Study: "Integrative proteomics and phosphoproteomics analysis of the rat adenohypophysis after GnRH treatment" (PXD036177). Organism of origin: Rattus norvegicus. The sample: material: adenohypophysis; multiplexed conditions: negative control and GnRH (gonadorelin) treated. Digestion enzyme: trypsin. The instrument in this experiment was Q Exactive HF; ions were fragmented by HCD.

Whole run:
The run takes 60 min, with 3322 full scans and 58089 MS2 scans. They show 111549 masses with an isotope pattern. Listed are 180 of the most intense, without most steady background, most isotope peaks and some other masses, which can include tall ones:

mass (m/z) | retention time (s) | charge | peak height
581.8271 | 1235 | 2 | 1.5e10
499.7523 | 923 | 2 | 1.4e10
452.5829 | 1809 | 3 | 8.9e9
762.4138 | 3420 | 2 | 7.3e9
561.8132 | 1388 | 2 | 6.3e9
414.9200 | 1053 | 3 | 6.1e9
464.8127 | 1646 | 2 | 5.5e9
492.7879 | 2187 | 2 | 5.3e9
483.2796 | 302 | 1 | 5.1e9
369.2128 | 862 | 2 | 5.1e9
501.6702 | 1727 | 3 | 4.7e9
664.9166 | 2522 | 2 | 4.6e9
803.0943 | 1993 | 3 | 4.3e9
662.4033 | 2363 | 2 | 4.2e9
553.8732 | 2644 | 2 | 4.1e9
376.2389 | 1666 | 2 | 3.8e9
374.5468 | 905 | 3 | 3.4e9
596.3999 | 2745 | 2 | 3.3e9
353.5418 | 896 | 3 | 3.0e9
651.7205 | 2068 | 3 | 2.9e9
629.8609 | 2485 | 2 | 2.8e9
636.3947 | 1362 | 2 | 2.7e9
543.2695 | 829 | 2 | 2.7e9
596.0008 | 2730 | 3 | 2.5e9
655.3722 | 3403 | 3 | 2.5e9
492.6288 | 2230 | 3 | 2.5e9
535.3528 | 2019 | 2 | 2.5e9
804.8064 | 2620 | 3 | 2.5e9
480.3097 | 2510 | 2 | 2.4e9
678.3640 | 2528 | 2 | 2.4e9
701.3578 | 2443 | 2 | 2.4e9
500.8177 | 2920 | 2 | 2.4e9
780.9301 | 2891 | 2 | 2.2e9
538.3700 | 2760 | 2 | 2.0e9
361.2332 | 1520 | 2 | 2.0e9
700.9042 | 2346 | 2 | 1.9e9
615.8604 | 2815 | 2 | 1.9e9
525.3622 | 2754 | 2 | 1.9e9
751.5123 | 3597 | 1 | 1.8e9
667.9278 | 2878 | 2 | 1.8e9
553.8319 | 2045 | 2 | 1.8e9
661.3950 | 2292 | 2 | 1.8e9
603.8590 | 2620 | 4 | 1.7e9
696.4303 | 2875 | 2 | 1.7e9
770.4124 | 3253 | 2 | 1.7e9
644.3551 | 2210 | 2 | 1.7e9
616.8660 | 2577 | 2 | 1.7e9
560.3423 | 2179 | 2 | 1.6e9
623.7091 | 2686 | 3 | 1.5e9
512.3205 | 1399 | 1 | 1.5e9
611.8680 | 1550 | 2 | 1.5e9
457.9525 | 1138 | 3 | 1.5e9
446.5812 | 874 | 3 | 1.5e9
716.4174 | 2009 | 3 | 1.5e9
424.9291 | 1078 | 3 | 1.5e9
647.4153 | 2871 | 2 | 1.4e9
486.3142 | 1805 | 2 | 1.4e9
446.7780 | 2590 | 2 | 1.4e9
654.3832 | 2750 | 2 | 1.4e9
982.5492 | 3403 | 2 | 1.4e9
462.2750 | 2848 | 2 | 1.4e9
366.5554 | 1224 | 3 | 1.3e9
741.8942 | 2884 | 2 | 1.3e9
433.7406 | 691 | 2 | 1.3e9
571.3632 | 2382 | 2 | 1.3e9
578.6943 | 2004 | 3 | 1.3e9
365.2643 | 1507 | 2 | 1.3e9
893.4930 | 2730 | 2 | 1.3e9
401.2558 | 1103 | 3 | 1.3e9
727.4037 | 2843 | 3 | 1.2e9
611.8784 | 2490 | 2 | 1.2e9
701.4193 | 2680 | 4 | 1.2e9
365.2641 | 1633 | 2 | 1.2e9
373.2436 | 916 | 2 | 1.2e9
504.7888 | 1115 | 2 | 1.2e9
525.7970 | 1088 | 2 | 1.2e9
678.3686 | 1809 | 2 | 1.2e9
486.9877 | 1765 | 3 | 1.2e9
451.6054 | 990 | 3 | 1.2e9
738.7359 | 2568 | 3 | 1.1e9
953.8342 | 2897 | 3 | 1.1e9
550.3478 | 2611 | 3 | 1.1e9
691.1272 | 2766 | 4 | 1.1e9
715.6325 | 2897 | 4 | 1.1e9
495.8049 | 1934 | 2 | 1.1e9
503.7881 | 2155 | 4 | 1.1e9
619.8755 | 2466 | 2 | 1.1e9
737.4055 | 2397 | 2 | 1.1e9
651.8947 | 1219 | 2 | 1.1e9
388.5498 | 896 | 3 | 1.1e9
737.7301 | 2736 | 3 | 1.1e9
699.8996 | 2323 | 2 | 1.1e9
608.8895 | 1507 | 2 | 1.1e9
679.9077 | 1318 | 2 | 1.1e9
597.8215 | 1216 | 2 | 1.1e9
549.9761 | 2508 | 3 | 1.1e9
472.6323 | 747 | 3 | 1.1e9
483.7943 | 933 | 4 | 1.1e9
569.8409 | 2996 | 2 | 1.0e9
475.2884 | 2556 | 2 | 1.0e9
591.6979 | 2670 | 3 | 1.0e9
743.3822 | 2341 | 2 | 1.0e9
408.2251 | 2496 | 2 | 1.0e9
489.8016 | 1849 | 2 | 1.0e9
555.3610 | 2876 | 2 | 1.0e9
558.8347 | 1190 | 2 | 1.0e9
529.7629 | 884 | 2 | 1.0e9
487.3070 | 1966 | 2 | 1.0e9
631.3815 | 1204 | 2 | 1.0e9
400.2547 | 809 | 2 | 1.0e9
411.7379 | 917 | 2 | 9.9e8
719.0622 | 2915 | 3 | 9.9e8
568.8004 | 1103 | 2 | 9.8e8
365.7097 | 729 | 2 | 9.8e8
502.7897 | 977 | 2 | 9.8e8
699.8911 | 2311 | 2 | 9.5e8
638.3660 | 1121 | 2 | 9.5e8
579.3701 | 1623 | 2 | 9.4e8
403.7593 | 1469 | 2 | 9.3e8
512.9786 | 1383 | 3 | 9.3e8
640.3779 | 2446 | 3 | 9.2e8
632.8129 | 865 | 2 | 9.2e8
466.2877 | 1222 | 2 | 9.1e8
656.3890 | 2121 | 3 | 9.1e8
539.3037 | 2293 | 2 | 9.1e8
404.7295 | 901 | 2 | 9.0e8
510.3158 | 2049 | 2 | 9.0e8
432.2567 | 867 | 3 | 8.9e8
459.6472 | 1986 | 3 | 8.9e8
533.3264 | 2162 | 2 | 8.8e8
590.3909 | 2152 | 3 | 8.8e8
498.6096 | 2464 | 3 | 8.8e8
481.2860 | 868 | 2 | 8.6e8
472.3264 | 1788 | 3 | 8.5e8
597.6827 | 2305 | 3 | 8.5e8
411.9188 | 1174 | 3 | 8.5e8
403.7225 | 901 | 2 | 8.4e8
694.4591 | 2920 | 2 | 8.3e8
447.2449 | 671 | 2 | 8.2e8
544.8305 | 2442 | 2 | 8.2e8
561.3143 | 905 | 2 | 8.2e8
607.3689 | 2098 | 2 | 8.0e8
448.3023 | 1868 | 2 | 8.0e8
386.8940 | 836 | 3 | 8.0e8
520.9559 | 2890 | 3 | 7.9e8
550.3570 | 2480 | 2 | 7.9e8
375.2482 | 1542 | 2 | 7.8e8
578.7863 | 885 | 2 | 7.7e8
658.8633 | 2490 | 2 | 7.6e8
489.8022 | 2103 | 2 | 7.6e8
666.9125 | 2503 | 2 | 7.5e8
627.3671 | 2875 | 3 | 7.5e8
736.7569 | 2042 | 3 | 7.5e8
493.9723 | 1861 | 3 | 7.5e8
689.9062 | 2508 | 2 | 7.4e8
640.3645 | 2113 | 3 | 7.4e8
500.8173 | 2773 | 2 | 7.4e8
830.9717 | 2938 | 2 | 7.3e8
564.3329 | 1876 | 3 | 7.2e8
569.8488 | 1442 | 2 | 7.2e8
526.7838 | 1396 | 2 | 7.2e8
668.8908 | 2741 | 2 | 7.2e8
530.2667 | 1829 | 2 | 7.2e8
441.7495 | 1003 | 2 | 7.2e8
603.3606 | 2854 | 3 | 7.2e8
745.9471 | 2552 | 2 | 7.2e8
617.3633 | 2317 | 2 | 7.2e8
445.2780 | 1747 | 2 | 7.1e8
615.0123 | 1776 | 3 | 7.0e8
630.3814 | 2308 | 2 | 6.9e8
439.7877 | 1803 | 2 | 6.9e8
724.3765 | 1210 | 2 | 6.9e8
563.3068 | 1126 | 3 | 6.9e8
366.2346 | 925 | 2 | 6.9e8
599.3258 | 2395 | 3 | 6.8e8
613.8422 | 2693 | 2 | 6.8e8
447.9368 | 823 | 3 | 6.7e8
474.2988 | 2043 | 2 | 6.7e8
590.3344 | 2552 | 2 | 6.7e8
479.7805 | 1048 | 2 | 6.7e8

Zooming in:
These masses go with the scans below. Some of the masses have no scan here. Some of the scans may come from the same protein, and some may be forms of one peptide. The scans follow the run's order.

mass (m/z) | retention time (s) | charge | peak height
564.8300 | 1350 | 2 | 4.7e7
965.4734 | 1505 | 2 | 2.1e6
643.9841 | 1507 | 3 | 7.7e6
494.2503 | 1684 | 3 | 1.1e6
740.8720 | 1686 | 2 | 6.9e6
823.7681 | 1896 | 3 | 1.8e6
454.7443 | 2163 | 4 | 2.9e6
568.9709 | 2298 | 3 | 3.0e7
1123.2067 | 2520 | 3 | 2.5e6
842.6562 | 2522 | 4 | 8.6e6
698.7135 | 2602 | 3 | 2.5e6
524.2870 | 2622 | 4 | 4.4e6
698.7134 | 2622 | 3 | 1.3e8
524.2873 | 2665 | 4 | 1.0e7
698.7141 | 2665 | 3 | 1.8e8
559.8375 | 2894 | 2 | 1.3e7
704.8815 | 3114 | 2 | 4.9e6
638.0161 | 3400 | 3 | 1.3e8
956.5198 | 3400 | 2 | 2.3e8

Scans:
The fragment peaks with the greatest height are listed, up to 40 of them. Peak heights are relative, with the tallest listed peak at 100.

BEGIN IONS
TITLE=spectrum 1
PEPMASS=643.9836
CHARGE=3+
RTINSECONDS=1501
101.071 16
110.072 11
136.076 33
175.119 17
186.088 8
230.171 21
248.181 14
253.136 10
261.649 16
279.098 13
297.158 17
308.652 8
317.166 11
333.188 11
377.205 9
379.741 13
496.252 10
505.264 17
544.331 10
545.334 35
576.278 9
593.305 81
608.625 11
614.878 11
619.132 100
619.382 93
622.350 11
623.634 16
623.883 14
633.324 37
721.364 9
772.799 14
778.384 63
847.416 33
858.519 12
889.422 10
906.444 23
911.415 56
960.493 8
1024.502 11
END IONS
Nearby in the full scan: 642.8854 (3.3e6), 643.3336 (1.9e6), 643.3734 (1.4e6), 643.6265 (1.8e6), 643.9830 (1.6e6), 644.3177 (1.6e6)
Best candidate: (+229.16)-M(+15.99)QQYDLQGQPYGTR
Certainty: 0.99
Could also be: none in contention
Source protein: BOS complex subunit NCLN (Ncln, Q5XIA1)
Interpreted peaks: 101.071 (imm. Q) | 136.076 (imm. Y) | 175.119 (y1) | 186.088 (int QG) | 230.171 (whole tag) | 279.098 (int YD) | 297.158 (y5++) | 333.188 (y3) | 377.205 (b1) | 496.252 (y4) | 505.264 (b2) | 576.278 (y5-NH3) | 593.305 (y5) | 633.324 (b3) | 721.364 (y6) | 778.384 (y7) | 847.416 (b5-CH4SO) | 889.422 (y8-NH3) | 906.444 (y8) | 911.415 (b5) | 1024.502 (b6)

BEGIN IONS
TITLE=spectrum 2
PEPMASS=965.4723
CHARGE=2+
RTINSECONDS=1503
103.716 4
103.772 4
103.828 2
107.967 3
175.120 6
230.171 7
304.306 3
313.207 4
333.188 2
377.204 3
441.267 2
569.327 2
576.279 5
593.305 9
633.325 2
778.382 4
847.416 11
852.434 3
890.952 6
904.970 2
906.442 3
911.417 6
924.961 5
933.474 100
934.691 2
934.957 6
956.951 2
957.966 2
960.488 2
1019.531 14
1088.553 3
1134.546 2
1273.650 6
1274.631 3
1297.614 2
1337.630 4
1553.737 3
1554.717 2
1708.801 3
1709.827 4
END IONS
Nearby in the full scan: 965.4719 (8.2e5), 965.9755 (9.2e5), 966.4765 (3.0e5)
Same neutral mass as scan 1, in a different charge state and at about the same time. Recurring here: scan 1's b1, b3, b5, y1, y3, y5, y7 and y8.
Best candidate: (+229.16)-M(+15.99)QQYDLQGQPYGTR
Certainty: 0.99
Could also be: none in contention
Source protein: BOS complex subunit NCLN (Ncln, Q5XIA1)
Interpreted peaks: 175.120 (y1) | 230.171 (whole tag) | 333.188 (y3) | 377.204 (b1) | 441.267 (b2-CH4SO) | 569.327 (b3-CH4SO) | 576.279 (y5-NH3) | 593.305 (y5) | 633.325 (b3) | 778.382 (y7) | 847.416 (b5-CH4SO) | 906.442 (y8) | 911.417 (b5) | 933.474 (parent-CH4SO++) | 956.951 (parent-NH3++) | 1019.531 (y9) | 1088.553 (b7-CH4SO) | 1134.546 (y10) | 1297.614 (y11) | 1337.630 (b9) | 1553.737 (y13)

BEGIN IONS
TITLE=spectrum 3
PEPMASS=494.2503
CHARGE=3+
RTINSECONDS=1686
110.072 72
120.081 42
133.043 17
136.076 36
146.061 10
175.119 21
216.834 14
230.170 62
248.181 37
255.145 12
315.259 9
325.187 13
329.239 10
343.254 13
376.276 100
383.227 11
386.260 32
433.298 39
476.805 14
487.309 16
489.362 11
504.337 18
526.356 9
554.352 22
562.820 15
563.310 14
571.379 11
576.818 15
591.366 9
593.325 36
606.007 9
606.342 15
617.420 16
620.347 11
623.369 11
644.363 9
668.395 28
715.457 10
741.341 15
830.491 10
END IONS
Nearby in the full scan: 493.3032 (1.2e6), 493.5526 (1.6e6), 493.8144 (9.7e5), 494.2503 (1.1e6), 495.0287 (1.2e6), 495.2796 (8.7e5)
Best candidate: (+229.16)-YTC(+57.02)SFC(+57.02)GK(+229.16)
Certainty: 0.99
Could also be: none in contention
Source protein: Large ribosomal subunit protein eL43 (Rpl37a, P61515)
Interpreted peaks: 120.081 (imm. F) | 133.043 (imm. C(cam)) | 136.076 (imm. Y) | 230.170 (whole tag) | 376.276 (y1) | 433.298 (y2) | 593.325 (y3) | 741.341 (b4)

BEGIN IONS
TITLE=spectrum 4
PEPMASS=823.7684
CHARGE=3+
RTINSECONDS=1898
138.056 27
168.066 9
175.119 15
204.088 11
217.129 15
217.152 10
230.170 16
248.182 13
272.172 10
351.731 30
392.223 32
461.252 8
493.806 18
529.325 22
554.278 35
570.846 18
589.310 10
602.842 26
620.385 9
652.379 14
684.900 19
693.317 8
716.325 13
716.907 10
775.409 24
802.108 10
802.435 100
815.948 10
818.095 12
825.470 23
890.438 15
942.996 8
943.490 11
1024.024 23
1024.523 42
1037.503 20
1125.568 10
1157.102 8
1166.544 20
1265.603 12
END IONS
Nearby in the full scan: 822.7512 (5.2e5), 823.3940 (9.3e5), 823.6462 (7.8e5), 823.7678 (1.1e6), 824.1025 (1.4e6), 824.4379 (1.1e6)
Best candidate: (+229.16)-K(+229.16)N(+0.98)GVQAM(+15.99)VEFDSVQSAQR
Certainty: 0.98
Could also be: none in contention
Source protein: Heterogeneous nuclear ribonucleoprotein L (Hnrnpl, F1LQ48)
Interpreted peaks: 175.119 (y1) | 230.170 (whole tag) | 351.731 (b2++) | 461.252 (y4) | 493.806 (b5++) | 529.325 (b6++) | 589.310 (y5) | 602.842 (b7++) | 652.379 (b8++) | 716.907 (b9++) | 775.409 (y7) | 802.435 (parent-CH4SO+++) | 818.095 (parent-NH3+++) | 890.438 (y8) | 1037.503 (y9) | 1166.544 (y10) | 1265.603 (y11)

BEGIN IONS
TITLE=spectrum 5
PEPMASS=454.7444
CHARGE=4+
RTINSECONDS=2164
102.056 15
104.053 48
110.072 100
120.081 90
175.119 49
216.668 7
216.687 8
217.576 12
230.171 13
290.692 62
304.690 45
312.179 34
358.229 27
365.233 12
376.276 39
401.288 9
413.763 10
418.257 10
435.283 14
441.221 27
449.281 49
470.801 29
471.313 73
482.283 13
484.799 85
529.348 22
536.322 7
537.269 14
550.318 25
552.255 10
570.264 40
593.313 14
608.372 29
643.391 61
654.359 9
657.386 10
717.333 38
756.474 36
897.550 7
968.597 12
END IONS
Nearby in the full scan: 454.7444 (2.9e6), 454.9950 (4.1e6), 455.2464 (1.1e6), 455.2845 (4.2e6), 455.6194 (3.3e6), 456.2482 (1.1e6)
Best candidate: (+229.16)-RPFVPAAMFEEHR
Certainty: 0.99
Could also be: none in contention
Source protein: GATOR2 complex protein WDR24 (Wdr24, A0A8I6AND7)
Interpreted peaks: 102.056 (imm. E) | 104.053 (imm. M) | 110.072 (imm. H) | 120.081 (imm. F) | 175.119 (y1) | 230.171 (whole tag) | 312.179 (y2) | 365.233 (b4++) | 413.763 (b5++) | 441.221 (y3) | 449.281 (b6++) | 484.799 (b7++) | 550.318 (b8++) | 552.255 (y4-H2O) | 570.264 (y4) | 717.333 (y5) | 897.550 (b6) | 968.597 (b7)
Likely interfering peptide: (+229.16)-QLHLNQLIR, 3+, precursor 455.28. Ions: 401.288 (y3) | 471.313 (b2) | 529.348 (y4) | 608.372 (b3) | 643.391 (y5) | 756.474 (y6)

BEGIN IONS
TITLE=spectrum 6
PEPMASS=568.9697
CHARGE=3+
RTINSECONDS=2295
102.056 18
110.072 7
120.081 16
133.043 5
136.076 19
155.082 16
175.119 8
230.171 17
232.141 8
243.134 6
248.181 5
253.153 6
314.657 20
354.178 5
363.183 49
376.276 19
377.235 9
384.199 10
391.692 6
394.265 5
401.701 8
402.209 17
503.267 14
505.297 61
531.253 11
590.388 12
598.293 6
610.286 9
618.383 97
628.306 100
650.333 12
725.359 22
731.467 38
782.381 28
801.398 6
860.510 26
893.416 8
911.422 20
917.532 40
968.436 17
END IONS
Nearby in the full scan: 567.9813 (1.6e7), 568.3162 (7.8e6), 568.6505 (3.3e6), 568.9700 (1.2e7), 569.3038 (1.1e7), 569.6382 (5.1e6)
Best candidate: unknown

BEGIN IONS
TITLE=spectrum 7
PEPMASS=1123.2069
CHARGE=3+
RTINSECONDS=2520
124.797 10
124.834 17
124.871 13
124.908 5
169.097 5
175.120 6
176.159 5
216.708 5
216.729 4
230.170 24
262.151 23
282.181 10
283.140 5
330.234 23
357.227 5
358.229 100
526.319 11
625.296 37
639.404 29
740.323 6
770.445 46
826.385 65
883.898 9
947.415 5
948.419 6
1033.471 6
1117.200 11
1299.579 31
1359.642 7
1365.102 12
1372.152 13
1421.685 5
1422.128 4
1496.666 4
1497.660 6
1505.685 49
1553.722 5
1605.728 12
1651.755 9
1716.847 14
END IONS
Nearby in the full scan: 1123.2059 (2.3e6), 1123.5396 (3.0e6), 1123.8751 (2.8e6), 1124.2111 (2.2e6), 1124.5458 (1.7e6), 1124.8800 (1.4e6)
Best candidate: (+229.16)-QPAIMPGQSYGLEDGSC(+57.02)SYK(+229.16)DFSESR
Certainty: 0.90
Could also be: none in contention
Source protein: Heterogeneous nuclear ribonucleoprotein L (Hnrnpl, F1LQ48)
Interpreted peaks: 169.097 (int PA) | 175.120 (y1) | 230.170 (whole tag) | 262.151 (y2) | 282.181 (int PAI) | 283.140 (int PGQ) | 330.234 (a1) | 358.229 (b1) | 526.319 (b3) | 625.296 (y5) | 639.404 (b4) | 740.323 (y6) | 770.445 (b5) | 826.385 (y12++) | 883.898 (y13++) | 948.419 (y14++) | 1033.471 (y16++) | 1117.200 (parent-H2O+++) | 1299.579 (y21++) | 1365.102 (y22++) | 1372.152 (b21++) | 1505.685 (y25++) | 1553.722 (b24++) | 1651.755 (y12) | 1716.847 (b14)

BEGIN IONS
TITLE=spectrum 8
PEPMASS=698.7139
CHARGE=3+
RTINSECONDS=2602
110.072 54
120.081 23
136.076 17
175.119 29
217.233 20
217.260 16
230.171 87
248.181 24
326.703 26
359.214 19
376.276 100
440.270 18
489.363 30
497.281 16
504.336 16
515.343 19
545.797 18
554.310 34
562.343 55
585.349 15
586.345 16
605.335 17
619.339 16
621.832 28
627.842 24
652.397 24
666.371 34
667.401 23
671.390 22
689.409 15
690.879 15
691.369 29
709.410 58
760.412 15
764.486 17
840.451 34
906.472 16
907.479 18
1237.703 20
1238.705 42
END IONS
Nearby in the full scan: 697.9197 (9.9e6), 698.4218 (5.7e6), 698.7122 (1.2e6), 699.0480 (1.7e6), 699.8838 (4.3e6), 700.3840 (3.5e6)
Best candidate: (+229.16)-AITHLNNNFMFGQ(+0.98)K(+229.16)
Certainty: 0.80
Could also be: something else (confidence 0.20)
Source protein: Heterogeneous nuclear ribonucleoprotein L (Hnrnpl, F1LQ48), if the peptide is right
Interpreted peaks: 110.072 (imm. H) | 120.081 (imm. F) | 230.171 (whole tag) | 326.703 (b4++) | 376.276 (y1) | 440.270 (b6++) | 497.281 (b7++) | 515.343 (b3) | 545.797 (b8-NH3++) | 554.310 (b8++) | 562.343 (y3) | 619.339 (b9-NH3++) | 627.842 (b9++) | 652.397 (b4) | 709.410 (y4) | 840.451 (y5)

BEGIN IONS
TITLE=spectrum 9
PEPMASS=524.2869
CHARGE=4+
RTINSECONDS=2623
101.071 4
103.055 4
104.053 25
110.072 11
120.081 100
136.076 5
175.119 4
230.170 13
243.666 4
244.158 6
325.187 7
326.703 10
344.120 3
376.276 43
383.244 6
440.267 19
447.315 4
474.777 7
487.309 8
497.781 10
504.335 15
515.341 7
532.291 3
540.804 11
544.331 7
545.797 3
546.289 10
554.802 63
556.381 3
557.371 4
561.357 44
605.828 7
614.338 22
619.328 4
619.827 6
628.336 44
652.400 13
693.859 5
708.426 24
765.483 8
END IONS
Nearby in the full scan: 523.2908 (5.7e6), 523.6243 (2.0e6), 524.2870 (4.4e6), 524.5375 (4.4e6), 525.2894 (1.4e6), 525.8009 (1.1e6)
Best candidate: (+229.16)-AITHLNN(+0.98)NFMFGQK(+229.16)
Certainty: 0.75
Could also be: (+229.16)-AITHLNNN(+0.98)FMFGQK(+229.16) (confidence 0.15); (+229.16)-AITHLN(+0.98)NNFMFGQK(+229.16) (confidence 0.10)
The site of the modification is ambiguous.
Source protein: Heterogeneous nuclear ribonucleoprotein L (Hnrnpl, F1LQ48)
Interpreted peaks (top candidate): 101.071 (imm. Q) | 104.053 (imm. M) | 110.072 (imm. H) | 120.081 (imm. F) | 230.170 (whole tag) | 244.158 (y2-NH3++) | 326.703 (b4++) | 344.120 (int NN(+0.98)N) | 376.276 (y1) | 383.244 (b5++) | 440.267 (b6++) | 487.309 (y2-NH3) | 497.781 (b7++) | 504.335 (y2) | 515.341 (b3) | 544.331 (y3-NH3) | 545.797 (b8-H2O++) | 546.289 (b8-NH3++) | 554.802 (b8++) | 561.357 (y3) | 619.328 (b9-H2O++) | 619.827 (b9-NH3++) | 628.336 (b9++) | 652.400 (b4) | 693.859 (b10++) | 708.426 (y4) | 765.483 (b5)

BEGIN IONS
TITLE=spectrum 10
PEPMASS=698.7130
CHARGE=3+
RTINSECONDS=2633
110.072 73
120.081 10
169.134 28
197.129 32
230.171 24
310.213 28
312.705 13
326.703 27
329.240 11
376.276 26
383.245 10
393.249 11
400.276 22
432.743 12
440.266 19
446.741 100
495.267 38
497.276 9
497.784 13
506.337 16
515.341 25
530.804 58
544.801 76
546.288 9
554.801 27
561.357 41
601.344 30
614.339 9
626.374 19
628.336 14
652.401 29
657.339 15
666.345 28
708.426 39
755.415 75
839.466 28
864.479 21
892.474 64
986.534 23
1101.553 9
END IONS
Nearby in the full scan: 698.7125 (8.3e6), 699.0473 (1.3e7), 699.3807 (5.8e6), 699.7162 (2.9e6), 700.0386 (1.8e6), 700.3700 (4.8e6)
Best candidate: (+229.16)-AITHLNN(+0.98)NFMFGQK(+229.16)
Certainty: 0.60
Could also be: (+229.16)-AITHLNNN(+0.98)FMFGQK(+229.16) (confidence 0.35); (+229.16)-AITHLN(+0.98)NNFMFGQK(+229.16) (confidence 0.05)
The site of the modification is ambiguous.
Source protein: Heterogeneous nuclear ribonucleoprotein L (Hnrnpl, F1LQ48)
Interpreted peaks (top candidate): 110.072 (imm. H) | 120.081 (imm. F) | 230.171 (whole tag) | 326.703 (b4++) | 376.276 (y1) | 383.245 (b5++) | 440.266 (b6++) | 497.784 (b7++) | 515.341 (b3) | 546.288 (b8-NH3++) | 554.801 (b8++) | 561.357 (y3) | 628.336 (b9++) | 652.401 (b4) | 708.426 (y4) | 839.466 (y5) | 986.534 (y6)

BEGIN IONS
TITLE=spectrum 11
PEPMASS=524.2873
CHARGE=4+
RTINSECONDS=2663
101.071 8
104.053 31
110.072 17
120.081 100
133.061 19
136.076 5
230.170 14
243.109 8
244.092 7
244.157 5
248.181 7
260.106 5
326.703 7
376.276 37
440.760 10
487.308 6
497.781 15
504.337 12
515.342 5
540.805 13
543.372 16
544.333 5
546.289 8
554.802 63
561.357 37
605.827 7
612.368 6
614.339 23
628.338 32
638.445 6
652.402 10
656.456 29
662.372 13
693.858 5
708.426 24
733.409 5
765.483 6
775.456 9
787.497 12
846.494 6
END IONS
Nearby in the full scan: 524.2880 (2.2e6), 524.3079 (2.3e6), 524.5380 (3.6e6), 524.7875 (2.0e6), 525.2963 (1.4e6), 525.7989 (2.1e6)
Best candidate: (+229.16)-AITHLN(+0.98)NNFMFGQK(+229.16)
Certainty: 0.85
Could also be: (+229.16)-AITHLNN(+0.98)NFMFGQK(+229.16) (confidence 0.10)
The site of the modification is ambiguous.
Source protein: Heterogeneous nuclear ribonucleoprotein L (Hnrnpl, F1LQ48)
Interpreted peaks (top candidate): 101.071 (imm. Q) | 104.053 (imm. M) | 110.072 (imm. H) | 120.081 (imm. F) | 230.170 (whole tag) | 244.157 (y2-NH3++) | 326.703 (b4++) | 376.276 (y1) | 440.760 (b6++) | 487.308 (y2-NH3) | 497.781 (b7++) | 504.337 (y2) | 515.342 (b3) | 544.333 (y3-NH3) | 546.289 (b8-NH3++) | 554.802 (b8++) | 561.357 (y3) | 628.338 (b9++) | 652.402 (b4) | 693.858 (b10++) | 708.426 (y4) | 765.483 (b5)

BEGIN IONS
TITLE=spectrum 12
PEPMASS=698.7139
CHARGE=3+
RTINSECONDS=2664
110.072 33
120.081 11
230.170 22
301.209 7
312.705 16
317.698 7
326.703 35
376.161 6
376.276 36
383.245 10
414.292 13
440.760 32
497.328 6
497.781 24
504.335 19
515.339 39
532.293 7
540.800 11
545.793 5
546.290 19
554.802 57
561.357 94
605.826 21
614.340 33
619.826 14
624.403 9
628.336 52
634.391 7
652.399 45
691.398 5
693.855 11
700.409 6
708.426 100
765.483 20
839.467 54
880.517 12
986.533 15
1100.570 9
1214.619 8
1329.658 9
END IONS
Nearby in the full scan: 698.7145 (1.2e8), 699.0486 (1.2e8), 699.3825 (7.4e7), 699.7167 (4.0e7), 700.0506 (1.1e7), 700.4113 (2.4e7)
Same neutral mass as scan 11, in a different charge state and at about the same time. Shared peaks include that scan's b7++, b8++, b9++, b10++, y1, y2, y3 and y4.
Best candidate: (+229.16)-AITHLN(+0.98)NNFMFGQK(+229.16)
Certainty: 0.99
Could also be: none in contention
Source protein: Heterogeneous nuclear ribonucleoprotein L (Hnrnpl, F1LQ48)
Interpreted peaks: 110.072 (imm. H) | 120.081 (imm. F) | 230.170 (whole tag) | 301.209 (b1) | 317.698 (b4-H2O++) | 326.703 (b4++) | 376.161 (int NNF) | 376.276 (y1) | 383.245 (b5++) | 414.292 (b2) | 440.760 (b6++) | 497.328 (b3-H2O) | 497.781 (b7++) | 504.335 (y2) | 515.339 (b3) | 545.793 (b8-H2O++) | 546.290 (b8-NH3++) | 554.802 (b8++) | 561.357 (y3) | 619.826 (b9-NH3++) | 624.403 (a4) | 628.336 (b9++) | 634.391 (b4-H2O) | 652.399 (b4) | 691.398 (y4-NH3) | 693.855 (b10++) | 708.426 (y4) | 765.483 (b5) | 839.467 (y5) | 880.517 (b6) | 986.533 (y6) | 1100.570 (y7) | 1214.619 (y8) | 1329.658 (y9)

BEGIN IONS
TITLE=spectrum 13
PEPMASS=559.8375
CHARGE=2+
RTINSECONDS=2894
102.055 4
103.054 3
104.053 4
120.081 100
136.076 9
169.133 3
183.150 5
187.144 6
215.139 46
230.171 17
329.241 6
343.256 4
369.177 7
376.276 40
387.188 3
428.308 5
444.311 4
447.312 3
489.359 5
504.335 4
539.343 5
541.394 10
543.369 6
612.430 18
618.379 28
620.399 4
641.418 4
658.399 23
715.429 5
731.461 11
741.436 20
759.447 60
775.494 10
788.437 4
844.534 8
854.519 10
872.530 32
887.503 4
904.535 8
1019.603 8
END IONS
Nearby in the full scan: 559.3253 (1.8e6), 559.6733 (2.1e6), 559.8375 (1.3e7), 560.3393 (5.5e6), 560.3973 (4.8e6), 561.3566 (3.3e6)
Best candidate: (+229.16)-VVLAYEPV
Certainty: 0.99
Could also be: none in contention
Source protein: Triosephosphate isomerase (Tpi1, P48500)
Interpreted peaks: 102.055 (imm. E) | 136.076 (imm. Y) | 215.139 (y2) | 230.171 (whole tag) | 329.241 (b1) | 428.308 (b2) | 541.394 (b3) | 612.430 (b4) | 775.494 (b5) | 904.535 (b6)

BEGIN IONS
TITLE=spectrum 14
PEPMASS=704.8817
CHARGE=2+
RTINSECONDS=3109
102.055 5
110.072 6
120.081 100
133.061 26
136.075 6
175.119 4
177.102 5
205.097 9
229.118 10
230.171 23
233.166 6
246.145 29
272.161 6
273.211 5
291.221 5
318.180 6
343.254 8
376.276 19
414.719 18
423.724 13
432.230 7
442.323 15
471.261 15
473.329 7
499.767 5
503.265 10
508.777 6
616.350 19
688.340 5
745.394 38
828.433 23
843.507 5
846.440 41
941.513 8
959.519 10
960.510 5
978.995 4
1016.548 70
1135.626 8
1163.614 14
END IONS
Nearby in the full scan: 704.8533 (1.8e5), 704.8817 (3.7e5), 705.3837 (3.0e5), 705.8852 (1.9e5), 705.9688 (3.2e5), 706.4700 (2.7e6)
Best candidate: (+229.16)-SDALETLGFLN
Certainty: 0.99
Could also be: none in contention
Source protein: Heterogeneous nuclear ribonucleoprotein L (Hnrnpl, F1LQ48)
Interpreted peaks: 102.055 (imm. E) | 120.081 (imm. F) | 133.061 (y1) | 177.102 (int GF-CO) | 205.097 (int GF) | 229.118 (y2-NH3) | 230.171 (whole tag) | 246.145 (y2) | 272.161 (int TLG) | 318.180 (int LGF) | 432.230 (b2) | 503.265 (b3) | 616.350 (b4) | 745.394 (b5) | 828.433 (b6-H2O) | 846.440 (b6) | 941.513 (b7-H2O) | 959.519 (b7) | 960.510 (y9-NH3) | 1016.548 (b8) | 1135.626 (a9) | 1163.614 (b9)

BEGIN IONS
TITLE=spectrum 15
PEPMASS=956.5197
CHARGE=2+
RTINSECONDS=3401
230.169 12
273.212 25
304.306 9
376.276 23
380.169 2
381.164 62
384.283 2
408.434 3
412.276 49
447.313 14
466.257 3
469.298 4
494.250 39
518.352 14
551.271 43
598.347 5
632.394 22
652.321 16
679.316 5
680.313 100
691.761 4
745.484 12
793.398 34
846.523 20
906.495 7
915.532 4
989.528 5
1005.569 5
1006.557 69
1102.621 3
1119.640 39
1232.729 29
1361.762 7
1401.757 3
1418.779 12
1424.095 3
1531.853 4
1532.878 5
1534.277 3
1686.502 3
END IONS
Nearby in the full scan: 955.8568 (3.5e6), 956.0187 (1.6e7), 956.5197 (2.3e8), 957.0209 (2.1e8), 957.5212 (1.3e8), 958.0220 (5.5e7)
Best candidate: (+229.16)-C(+47.98)LGELIC(+57.02)TLNAAK(+229.16)
Certainty: 0.90
Could also be: none in contention
Source protein: Triosephosphate isomerase (Tpi1, P48500)
Interpreted peaks: 230.169 (whole tag) | 376.276 (y1) | 381.164 (b1) | 447.313 (y2) | 466.257 (a2) | 494.250 (b2) | 518.352 (y3) | 551.271 (b3) | 632.394 (y4) | 652.321 (a4) | 680.313 (b4) | 745.484 (y5) | 793.398 (b5) | 846.523 (y6) | 989.528 (y7-NH3) | 1006.557 (y7) | 1102.621 (y8-NH3) | 1119.640 (y8) | 1232.729 (y9) | 1361.762 (y10) | 1401.757 (y11-NH3) | 1418.779 (y11)

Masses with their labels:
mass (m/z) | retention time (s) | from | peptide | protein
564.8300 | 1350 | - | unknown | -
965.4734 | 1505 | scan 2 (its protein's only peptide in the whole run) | (+229.16)-M(+15.99)QQYDLQGQPYGTR | Ncln (rests on one peptide)
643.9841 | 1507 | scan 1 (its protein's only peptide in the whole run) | (+229.16)-M(+15.99)QQYDLQGQPYGTR | Ncln (rests on one peptide)
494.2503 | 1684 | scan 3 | (+229.16)-YTC(+57.02)SFC(+57.02)GK(+229.16) | Rpl37a
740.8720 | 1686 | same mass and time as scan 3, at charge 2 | (+229.16)-YTC(+57.02)SFC(+57.02)GK(+229.16) | Rpl37a
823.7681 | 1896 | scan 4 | (+229.16)-K(+229.16)N(+0.98)GVQAM(+15.99)VEFDSVQSAQR | Hnrnpl
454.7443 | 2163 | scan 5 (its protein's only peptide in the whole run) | (+229.16)-RPFVPAAMFEEHR | Wdr24 (rests on one peptide)
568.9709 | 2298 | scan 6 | unknown | -
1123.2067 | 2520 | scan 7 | (+229.16)-QPAIMPGQSYGLEDGSC(+57.02)SYK(+229.16)DFSESR | Hnrnpl
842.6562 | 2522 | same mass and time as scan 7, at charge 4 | (+229.16)-QPAIMPGQSYGLEDGSC(+57.02)SYK(+229.16)DFSESR | Hnrnpl
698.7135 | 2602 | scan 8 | (+229.16)-AITHLNNNFMFGQ(+0.98)K(+229.16) (uncertain) | Hnrnpl, if the peptide is right
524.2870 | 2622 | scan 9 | (+229.16)-AITHLNN(+0.98)NFMFGQK(+229.16) (site uncertain) | Hnrnpl
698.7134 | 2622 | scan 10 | (+229.16)-AITHLNN(+0.98)NFMFGQK(+229.16) (site uncertain) | Hnrnpl
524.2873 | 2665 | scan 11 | (+229.16)-AITHLN(+0.98)NNFMFGQK(+229.16) (site uncertain) | Hnrnpl
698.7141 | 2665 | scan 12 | (+229.16)-AITHLN(+0.98)NNFMFGQK(+229.16) | Hnrnpl
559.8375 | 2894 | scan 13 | (+229.16)-VVLAYEPV | Tpi1
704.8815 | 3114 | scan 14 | (+229.16)-SDALETLGFLN | Hnrnpl
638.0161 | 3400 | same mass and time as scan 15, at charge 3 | (+229.16)-C(+47.98)LGELIC(+57.02)TLNAAK(+229.16) | Tpi1
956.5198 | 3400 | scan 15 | (+229.16)-C(+47.98)LGELIC(+57.02)TLNAAK(+229.16) | Tpi1

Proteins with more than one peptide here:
- Scans 4, 7, 9, 10, 11, 12 and 14: 4 peptides of Heterogeneous nuclear ribonucleoprotein L (Hnrnpl, F1LQ48). These scans cover residues 226-243, 469-482, 490-515 and 587-597 of its 623 residues. Scan 8 may belong here too.
- Scans 13 and 15: 2 peptides of Triosephosphate isomerase (Tpi1, P48500). These scans cover residues 21-33 and 161-168 of its 249 residues.